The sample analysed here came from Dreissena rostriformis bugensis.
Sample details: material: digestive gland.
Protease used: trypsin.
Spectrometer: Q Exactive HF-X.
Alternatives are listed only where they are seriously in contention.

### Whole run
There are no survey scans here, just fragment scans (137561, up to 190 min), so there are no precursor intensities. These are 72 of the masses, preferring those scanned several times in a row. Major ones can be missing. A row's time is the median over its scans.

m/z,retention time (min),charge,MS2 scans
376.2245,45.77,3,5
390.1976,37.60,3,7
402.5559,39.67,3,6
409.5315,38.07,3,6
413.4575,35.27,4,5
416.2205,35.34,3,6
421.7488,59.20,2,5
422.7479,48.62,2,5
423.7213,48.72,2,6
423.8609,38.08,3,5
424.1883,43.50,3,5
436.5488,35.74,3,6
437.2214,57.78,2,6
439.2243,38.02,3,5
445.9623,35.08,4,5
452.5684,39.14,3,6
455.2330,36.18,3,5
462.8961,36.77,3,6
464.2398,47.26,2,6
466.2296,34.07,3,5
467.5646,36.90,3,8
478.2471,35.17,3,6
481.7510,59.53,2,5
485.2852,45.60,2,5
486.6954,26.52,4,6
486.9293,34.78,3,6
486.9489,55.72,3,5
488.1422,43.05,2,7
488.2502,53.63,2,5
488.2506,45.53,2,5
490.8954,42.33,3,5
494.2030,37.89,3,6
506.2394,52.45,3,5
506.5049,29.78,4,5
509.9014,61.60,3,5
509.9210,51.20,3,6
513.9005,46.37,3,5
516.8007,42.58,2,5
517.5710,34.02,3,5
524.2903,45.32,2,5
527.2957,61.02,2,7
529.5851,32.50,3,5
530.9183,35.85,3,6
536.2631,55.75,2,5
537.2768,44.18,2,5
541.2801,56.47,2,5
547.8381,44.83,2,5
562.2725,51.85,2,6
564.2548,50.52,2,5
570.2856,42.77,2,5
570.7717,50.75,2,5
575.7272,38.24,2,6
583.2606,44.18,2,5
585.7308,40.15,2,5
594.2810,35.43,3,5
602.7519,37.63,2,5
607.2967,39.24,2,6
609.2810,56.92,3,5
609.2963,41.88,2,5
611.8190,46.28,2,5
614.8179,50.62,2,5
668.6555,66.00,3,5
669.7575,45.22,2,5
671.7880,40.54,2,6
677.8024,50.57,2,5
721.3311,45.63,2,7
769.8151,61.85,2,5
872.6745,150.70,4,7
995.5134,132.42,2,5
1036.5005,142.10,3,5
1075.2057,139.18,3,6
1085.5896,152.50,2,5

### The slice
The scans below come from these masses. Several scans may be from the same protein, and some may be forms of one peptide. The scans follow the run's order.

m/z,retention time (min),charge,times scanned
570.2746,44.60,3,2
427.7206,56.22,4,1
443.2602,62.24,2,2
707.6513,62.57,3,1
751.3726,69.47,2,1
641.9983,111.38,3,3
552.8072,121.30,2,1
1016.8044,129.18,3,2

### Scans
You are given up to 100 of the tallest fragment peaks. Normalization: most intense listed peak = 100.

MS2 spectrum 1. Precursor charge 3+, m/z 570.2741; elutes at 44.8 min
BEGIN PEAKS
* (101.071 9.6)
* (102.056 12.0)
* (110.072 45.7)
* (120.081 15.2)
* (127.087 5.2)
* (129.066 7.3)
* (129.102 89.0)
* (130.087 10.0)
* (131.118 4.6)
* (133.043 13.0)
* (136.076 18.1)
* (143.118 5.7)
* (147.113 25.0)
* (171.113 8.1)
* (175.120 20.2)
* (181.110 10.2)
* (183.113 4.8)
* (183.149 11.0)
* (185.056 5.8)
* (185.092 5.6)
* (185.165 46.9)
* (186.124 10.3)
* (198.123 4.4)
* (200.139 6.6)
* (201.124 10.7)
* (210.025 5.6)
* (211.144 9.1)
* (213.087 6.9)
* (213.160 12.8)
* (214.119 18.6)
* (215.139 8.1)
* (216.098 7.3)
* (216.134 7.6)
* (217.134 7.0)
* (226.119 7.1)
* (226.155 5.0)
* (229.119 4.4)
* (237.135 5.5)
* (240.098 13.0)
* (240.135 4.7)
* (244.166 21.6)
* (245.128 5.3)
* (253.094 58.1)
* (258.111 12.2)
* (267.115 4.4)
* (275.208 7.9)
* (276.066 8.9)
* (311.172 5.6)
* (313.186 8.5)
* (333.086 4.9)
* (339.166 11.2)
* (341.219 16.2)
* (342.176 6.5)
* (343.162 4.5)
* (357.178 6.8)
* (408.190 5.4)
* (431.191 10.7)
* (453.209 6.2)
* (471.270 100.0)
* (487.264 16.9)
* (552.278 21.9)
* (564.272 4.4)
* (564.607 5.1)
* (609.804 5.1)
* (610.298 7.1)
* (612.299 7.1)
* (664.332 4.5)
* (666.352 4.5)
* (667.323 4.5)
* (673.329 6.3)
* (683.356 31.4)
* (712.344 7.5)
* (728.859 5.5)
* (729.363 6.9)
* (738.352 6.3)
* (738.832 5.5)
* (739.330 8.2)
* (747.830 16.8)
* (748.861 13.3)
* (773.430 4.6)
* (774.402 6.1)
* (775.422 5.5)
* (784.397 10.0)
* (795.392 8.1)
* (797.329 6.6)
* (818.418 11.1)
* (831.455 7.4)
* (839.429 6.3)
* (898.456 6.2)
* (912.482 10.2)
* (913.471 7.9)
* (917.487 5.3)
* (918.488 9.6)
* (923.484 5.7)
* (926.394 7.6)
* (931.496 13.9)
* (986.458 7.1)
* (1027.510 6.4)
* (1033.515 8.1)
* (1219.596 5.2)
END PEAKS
Call: HDPFADGGKTPDPQAR
Probability correct: 0.90
Source protein: TOG domain-containing protein (DPMN_058383, A0A9D4HG22, Dreissena polymorpha)
Annotated peaks: immonium Q at 101.071, immonium H at 110.072, immonium F at 120.081, y1 at 175.120, b2 at 253.094, y6++ at 342.176, int. DPFA at 431.191, y4 at 471.270, precursor-H2O+++ at 564.272, precursor-NH3+++ at 564.607, y6 at 683.356, y14++ at 728.859, y14++ M+1 at 729.363, y7 at 784.397, b8 at 797.329, y8 at 912.482

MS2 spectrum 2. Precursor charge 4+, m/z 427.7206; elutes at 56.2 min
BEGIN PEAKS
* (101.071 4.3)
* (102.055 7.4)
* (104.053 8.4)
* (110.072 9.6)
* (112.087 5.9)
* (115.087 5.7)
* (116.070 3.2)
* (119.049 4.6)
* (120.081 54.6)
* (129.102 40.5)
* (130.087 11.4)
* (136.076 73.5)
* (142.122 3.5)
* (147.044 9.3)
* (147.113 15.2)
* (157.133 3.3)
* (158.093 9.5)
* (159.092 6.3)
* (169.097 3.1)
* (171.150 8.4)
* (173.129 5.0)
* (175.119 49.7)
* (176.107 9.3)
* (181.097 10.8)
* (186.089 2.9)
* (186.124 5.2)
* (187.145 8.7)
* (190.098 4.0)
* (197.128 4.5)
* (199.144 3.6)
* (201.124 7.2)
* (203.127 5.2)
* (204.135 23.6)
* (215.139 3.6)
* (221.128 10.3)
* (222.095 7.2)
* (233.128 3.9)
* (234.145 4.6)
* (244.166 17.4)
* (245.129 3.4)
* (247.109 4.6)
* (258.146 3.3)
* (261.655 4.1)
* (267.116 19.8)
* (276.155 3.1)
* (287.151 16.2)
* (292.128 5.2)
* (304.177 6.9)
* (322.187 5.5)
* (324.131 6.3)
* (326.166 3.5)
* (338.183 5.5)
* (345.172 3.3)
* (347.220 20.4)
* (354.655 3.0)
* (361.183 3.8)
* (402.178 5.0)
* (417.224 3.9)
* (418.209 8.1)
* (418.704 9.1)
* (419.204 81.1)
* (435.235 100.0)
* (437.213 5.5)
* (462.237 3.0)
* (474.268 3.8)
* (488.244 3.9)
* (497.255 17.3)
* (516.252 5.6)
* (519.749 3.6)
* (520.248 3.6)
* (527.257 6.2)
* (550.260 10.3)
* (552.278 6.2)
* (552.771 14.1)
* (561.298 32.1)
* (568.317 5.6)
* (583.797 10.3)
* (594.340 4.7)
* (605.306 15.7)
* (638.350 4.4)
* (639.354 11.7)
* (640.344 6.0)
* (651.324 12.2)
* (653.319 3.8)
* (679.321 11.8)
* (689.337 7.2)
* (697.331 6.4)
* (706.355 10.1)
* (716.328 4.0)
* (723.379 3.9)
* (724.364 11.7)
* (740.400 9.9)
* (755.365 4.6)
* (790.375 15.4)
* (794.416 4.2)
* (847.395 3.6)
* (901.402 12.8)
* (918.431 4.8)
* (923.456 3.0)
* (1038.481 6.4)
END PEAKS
Call: VVDDLKDEAEQYRK
Probability correct: 0.99
Source protein: TOG domain-containing protein (DPMN_058383, A0A9D4HG22, Dreissena polymorpha)
Annotated peaks: immonium Q at 101.071, immonium E at 102.055, immonium R-NH3 at 112.087, y1-H2O at 129.102, y1-NH3 at 130.087, immonium Y at 136.076, y1 at 147.113, a2 at 171.150, b2 at 199.144, y7++ at 462.237, y8++ at 519.749, y8++ M+1 at 520.248, y9++ at 583.797, y4 at 594.340, y10++ at 640.344, y11-NH3++ at 689.337, y5-NH3 at 706.355, y5 at 723.379, y12++ at 755.365, y6 at 794.416, y7 at 923.456, y8 at 1038.481

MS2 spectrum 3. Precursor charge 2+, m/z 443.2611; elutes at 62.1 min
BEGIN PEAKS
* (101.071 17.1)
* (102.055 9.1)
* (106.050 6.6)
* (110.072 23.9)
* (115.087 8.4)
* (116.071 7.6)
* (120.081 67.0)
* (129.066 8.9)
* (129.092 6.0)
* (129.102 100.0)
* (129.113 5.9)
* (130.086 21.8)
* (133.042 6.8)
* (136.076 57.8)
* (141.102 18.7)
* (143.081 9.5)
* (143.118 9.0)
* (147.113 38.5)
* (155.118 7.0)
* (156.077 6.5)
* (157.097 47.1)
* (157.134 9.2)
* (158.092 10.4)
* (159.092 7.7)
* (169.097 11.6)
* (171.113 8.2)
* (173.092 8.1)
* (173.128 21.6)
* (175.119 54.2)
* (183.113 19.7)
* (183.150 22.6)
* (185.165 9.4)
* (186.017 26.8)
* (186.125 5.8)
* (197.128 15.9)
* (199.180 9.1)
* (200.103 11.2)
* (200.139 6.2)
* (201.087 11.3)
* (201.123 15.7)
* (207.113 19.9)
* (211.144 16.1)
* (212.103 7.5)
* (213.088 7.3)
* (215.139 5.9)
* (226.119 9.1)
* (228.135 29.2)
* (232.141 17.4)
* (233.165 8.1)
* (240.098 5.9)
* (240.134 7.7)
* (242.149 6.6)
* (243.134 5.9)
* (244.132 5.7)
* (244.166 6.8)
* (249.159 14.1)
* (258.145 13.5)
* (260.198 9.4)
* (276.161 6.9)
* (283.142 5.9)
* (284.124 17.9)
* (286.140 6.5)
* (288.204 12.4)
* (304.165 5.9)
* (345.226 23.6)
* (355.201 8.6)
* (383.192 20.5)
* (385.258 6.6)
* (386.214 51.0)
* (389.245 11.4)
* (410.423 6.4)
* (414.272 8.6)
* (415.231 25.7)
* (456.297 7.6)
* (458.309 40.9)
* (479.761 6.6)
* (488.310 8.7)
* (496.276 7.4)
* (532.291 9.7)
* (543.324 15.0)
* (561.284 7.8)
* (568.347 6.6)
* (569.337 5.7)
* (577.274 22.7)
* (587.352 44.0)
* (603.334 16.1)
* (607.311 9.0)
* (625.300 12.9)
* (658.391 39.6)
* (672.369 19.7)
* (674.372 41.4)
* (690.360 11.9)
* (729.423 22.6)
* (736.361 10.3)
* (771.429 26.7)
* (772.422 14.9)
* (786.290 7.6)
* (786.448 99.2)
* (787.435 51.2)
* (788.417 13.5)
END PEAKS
Call: VGAAEIIGR
Probability correct: 0.99
Source protein: TOG domain-containing protein (DPMN_058383, A0A9D4HG22, Dreissena polymorpha)
Annotated peaks: immonium E at 102.055, a2 at 129.102, immonium R at 129.113, b2 at 157.097, y1-NH3 at 158.092, y1 at 175.119, int. GAA at 200.103, a3 at 200.139, b3 at 228.135, y2 at 232.141, y3 at 345.226, y4 at 458.309, y5-H2O at 569.337, y5 at 587.352, y6 at 658.391, y7 at 729.423, y8 at 786.448

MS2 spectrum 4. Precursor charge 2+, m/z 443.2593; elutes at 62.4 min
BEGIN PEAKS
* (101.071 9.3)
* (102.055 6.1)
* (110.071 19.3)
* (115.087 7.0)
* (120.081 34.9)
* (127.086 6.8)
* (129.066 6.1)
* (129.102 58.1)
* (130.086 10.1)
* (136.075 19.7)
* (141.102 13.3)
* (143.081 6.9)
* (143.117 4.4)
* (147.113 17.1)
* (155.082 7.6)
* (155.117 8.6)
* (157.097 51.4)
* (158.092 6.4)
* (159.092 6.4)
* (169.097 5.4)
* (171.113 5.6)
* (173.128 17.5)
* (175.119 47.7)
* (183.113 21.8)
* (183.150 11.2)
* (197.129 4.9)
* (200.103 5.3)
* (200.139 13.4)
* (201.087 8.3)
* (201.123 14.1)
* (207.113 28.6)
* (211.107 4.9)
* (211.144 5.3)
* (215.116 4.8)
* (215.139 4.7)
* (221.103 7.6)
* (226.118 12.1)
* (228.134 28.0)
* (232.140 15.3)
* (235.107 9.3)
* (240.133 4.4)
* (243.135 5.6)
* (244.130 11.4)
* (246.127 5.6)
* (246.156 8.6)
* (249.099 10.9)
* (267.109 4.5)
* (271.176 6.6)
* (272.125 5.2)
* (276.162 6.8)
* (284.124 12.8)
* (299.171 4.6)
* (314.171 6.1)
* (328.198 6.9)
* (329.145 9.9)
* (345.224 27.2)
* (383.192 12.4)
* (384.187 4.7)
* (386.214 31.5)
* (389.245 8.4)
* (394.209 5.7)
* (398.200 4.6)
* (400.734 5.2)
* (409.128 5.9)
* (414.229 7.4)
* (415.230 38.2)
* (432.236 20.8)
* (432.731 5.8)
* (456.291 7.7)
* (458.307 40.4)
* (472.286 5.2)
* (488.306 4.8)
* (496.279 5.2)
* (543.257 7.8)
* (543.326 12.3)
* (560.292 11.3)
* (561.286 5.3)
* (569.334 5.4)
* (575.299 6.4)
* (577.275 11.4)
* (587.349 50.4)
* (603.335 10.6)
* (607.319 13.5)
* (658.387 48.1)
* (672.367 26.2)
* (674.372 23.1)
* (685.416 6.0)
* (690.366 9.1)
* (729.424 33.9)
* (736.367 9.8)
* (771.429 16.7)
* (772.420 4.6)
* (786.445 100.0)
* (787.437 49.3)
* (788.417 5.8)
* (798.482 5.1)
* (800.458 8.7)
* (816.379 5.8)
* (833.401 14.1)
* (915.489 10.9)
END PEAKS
Same precursor as scan 3 and at about the same time. Shared peaks include that scan's y1, y2, y3, y4, y5, y6, y7 and y8.
Call: VGAAEIIGR
Probability correct: 0.99
Source protein: TOG domain-containing protein (DPMN_058383, A0A9D4HG22, Dreissena polymorpha)
Annotated peaks: immonium E at 102.055, a2 at 129.102, b2 at 157.097, y1-NH3 at 158.092, y1 at 175.119, int. GAA at 200.103, a3 at 200.139, y2-NH3 at 215.116, b3 at 228.134, y2 at 232.140, a4 at 271.176, int. AAE at 272.125, b4 at 299.171, int. AEI at 314.171, y3-NH3 at 328.198, int. GAAE at 329.145, y3 at 345.224, y4 at 458.307, y5-H2O at 569.334, y5 at 587.349, y6 at 658.387, y7 at 729.424, y8 at 786.445

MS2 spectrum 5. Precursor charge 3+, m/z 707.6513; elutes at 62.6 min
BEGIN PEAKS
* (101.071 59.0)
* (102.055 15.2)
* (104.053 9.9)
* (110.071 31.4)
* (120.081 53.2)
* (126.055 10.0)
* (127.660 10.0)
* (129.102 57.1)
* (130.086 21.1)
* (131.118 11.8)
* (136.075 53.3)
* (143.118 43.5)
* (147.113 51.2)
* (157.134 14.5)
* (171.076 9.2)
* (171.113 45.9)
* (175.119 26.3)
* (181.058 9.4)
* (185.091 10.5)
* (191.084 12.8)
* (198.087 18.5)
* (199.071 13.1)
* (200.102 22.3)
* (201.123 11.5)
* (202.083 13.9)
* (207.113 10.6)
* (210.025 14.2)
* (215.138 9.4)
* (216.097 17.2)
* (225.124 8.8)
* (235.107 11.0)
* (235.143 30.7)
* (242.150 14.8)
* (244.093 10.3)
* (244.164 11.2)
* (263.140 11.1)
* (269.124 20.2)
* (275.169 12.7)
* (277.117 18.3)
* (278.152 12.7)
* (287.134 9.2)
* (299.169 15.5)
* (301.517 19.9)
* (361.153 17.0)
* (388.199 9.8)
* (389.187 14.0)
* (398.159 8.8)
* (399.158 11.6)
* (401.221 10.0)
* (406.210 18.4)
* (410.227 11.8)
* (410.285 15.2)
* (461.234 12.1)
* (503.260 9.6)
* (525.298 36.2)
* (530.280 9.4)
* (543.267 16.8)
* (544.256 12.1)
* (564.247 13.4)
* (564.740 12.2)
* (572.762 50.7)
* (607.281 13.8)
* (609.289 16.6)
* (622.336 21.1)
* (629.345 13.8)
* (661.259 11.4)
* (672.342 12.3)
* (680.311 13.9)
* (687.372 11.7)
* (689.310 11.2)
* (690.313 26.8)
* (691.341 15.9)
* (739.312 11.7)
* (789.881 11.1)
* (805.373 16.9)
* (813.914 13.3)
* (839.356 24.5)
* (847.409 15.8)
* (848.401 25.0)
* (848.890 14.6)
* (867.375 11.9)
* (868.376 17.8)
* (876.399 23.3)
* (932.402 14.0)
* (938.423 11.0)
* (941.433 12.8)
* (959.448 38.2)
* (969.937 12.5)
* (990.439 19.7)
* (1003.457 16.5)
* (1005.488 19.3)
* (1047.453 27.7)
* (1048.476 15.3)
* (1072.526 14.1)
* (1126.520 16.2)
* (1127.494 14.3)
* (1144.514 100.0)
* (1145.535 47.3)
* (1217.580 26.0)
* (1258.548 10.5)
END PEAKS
Call: VAQSFESNNPGNADFHQMK
Probability correct: 0.99
Source protein: Caspase-3 (DPMN_163354, A0A9D4IUC5, Dreissena polymorpha)
Annotated peaks: immonium Q at 101.071, immonium E at 102.055, immonium M at 104.053, immonium H at 110.071, immonium F at 120.081, y1-H2O at 129.102, y1-NH3 at 130.086, a2 at 143.118, y1 at 147.113, b2 at 171.113, int. NPG at 269.124, y2 at 278.152, int. AQS at 287.134, b3 at 299.169, y3-H2O at 388.199, y3-NH3 at 389.187, y3 at 406.210, y4 at 543.267, y10-NH3++ at 564.247, y10++ at 572.762, y6 at 805.373, y15++ at 868.376, y7 at 876.399, y8 at 990.439, y9 at 1047.453, y10-H2O at 1126.520, y10-NH3 at 1127.494, y10 at 1144.514, y11 at 1258.548

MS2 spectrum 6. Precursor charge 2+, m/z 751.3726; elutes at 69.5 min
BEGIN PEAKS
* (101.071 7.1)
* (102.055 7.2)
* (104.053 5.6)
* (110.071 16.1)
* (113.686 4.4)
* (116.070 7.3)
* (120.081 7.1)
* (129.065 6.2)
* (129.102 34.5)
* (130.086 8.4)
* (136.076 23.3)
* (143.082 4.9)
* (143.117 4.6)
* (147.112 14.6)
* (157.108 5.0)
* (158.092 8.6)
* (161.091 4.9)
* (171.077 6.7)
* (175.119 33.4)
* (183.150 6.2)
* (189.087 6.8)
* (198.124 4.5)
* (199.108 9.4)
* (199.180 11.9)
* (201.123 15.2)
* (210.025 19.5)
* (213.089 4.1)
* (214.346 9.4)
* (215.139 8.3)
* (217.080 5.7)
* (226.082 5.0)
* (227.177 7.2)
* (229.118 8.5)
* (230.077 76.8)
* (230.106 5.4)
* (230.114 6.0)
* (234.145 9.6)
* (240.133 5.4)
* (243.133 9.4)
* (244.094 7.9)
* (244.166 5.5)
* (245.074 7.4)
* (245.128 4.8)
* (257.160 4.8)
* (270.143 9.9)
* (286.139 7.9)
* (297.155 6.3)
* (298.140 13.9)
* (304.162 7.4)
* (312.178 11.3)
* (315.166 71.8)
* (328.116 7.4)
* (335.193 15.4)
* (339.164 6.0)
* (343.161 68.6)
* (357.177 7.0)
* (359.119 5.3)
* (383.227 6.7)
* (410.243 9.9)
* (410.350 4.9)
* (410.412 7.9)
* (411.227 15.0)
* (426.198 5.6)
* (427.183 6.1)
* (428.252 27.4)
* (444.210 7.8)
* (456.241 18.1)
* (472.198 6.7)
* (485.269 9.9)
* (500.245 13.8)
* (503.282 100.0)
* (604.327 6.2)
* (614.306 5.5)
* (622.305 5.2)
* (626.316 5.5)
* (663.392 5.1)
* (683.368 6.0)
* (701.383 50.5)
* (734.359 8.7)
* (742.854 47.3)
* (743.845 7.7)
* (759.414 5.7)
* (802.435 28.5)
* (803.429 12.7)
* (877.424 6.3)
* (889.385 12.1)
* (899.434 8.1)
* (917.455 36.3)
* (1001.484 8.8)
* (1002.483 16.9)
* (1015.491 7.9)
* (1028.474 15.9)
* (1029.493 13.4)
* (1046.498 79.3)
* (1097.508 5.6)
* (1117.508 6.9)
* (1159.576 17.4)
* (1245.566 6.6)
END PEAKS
Call: GGDLIEDTPTPATSK
Probability correct: 0.99
Source protein: TOG domain-containing protein (DPMN_058383, A0A9D4HG22, Dreissena polymorpha)
Annotated peaks: immonium E at 102.055, y1-H2O at 129.102, y1-NH3 at 130.086, y1 at 147.112, int. TS-CO at 161.091, int. TS-H2O at 171.077, int. TS at 189.087, int. TP at 199.108, int. LI-CO at 199.180, int. DL-CO at 201.123, int. IE-CO at 215.139, int. DT at 217.080, int. LI at 227.177, int. DL at 229.118, b3 at 230.077, y2 at 234.145, int. IE at 243.133, int. ED at 245.074, int. TPA at 270.143, int. GDL at 286.139, a4 at 315.166, y3 at 335.193, b4 at 343.161, int. PATS at 357.177, a5 at 428.252, b5 at 456.241, y5-H2O at 485.269, y5 at 503.282, y6 at 604.327, y7-H2O at 683.368, y7 at 701.383, precursor-NH3++ at 742.854, y8 at 802.435, y9 at 917.455, y10 at 1046.498, y11 at 1159.576

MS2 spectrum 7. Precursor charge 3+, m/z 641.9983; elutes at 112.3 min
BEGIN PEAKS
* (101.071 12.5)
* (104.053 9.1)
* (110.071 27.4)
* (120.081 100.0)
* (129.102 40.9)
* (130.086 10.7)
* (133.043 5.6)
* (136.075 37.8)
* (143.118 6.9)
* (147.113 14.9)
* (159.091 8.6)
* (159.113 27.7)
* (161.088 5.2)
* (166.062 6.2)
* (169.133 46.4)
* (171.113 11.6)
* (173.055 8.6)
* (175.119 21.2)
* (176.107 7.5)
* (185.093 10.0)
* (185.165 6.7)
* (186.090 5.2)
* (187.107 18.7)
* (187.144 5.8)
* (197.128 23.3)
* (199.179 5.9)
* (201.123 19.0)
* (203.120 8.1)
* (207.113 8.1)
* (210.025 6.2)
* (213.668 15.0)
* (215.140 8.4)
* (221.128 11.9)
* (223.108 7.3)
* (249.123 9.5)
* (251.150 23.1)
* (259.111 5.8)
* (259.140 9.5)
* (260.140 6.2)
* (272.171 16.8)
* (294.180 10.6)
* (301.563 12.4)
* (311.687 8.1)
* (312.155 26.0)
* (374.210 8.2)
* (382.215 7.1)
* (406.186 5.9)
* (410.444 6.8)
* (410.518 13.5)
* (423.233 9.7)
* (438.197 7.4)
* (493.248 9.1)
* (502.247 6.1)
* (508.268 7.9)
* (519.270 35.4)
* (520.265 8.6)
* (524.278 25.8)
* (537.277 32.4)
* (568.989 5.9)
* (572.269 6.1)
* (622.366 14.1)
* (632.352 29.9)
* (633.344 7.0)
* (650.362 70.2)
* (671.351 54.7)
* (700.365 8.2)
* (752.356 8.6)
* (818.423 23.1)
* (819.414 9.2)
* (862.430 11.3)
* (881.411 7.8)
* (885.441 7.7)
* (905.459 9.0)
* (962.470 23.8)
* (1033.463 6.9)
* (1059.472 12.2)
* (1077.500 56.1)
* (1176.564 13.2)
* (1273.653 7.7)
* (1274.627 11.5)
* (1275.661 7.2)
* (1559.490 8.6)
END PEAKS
Call: unknown

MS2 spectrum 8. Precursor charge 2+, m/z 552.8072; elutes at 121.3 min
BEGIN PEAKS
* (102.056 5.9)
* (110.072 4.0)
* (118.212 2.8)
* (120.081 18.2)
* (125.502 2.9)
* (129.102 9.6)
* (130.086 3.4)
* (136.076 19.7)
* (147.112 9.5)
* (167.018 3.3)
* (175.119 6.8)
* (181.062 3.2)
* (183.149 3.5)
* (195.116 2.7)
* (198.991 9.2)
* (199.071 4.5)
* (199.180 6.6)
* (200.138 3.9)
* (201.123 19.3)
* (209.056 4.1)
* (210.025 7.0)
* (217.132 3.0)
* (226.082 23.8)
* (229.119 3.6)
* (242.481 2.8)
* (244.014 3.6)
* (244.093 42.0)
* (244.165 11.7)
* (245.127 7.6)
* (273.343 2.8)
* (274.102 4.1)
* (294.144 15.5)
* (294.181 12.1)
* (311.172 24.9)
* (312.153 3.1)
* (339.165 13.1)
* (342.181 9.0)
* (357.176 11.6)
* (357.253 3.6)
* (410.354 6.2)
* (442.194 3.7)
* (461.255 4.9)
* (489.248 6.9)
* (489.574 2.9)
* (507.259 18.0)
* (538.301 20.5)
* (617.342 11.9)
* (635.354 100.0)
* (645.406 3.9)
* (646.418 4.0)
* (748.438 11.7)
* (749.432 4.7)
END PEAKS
Call: ENILPPFFK
Probability correct: 0.95
Source protein: TOG domain-containing protein (DPMN_058383, A0A9D4HG22, Dreissena polymorpha)
Annotated peaks: a1 at 102.056, immonium F at 120.081, y1-H2O at 129.102, y1-NH3 at 130.086, y1 at 147.112, int. PF-CO at 217.132, b2-H2O at 226.082, b2 at 244.093, int. PF at 245.127, y2 at 294.181, b3-H2O at 339.165, int. PPF at 342.181, b3 at 357.176, int. PPFF at 489.248, y4 at 538.301, y5 at 635.354, y6 at 748.438

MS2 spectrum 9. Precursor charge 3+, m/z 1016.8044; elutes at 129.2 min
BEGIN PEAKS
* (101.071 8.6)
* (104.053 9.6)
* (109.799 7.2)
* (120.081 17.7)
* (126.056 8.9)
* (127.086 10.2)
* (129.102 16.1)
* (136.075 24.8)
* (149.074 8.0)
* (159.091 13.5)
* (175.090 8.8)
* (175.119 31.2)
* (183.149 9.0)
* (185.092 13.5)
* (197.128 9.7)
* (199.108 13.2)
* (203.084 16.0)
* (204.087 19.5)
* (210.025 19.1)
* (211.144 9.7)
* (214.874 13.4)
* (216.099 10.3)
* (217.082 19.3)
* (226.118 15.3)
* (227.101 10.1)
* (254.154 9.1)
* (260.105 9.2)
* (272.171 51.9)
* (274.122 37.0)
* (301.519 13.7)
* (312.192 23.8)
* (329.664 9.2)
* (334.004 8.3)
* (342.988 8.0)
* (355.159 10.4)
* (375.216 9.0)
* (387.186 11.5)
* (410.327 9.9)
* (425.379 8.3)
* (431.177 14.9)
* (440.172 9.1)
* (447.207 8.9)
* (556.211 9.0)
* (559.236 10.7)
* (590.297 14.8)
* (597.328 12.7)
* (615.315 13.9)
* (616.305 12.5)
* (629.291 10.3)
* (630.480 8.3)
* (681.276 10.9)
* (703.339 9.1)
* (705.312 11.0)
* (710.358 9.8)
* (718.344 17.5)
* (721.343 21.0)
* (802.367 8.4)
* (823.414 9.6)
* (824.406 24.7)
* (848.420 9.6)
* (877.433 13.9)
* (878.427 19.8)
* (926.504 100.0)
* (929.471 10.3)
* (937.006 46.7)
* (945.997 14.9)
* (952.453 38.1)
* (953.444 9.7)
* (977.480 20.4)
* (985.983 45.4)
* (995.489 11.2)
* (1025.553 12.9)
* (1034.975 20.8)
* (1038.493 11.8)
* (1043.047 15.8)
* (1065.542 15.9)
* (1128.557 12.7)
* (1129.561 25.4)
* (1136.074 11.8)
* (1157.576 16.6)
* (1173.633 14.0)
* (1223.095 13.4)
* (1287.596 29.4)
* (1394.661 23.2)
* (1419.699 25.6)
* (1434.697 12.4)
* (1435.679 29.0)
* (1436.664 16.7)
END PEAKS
Call: AMAMATPTPGHLMSMTPEQLQAYTWQR
Probability correct: 0.90
Source protein: TOG domain-containing protein (DPMN_058383, A0A9D4HG22, Dreissena polymorpha)
Annotated peaks: immonium Q at 101.071, immonium M at 104.053, immonium Y at 136.075, immonium W at 159.091, a2 at 175.090, y1 at 175.119, b2 at 203.084, b3 at 274.122, int. PEQ at 355.159, b6-H2O at 559.236, y4 at 590.297, y11++ at 710.358, y6 at 824.406, y7 at 952.453, y8 at 1065.542, y19-H2O++ at 1128.557, y11 at 1419.699

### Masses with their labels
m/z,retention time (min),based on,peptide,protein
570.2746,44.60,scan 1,HDPFADGGKTPDPQAR,TOG domain-containing protein (A0A9D4HG22)
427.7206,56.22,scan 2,VVDDLKDEAEQYRK,TOG domain-containing protein (A0A9D4HG22)
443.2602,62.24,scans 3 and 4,VGAAEIIGR,TOG domain-containing protein (A0A9D4HG22)
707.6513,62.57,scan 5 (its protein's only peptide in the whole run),VAQSFESNNPGNADFHQMK,Caspase-3 (A0A9D4IUC5) (rests on one peptide)
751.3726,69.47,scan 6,GGDLIEDTPTPATSK,TOG domain-containing protein (A0A9D4HG22)
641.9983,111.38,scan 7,not assigned,-
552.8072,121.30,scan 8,ENILPPFFK,TOG domain-containing protein (A0A9D4HG22)
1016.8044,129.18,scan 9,AMAMATPTPGHLMSMTPEQLQAYTWQR,TOG domain-containing protein (A0A9D4HG22)

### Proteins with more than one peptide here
- Scans 1, 2, 3, 4, 6, 8 and 9: 6 peptides of TOG domain-containing protein (DPMN_058383, A0A9D4HG22, Dreissena polymorpha). These scans cover residues 196-211, 378-392, 465-491, 910-918 and 946-968 of its 1406 residues.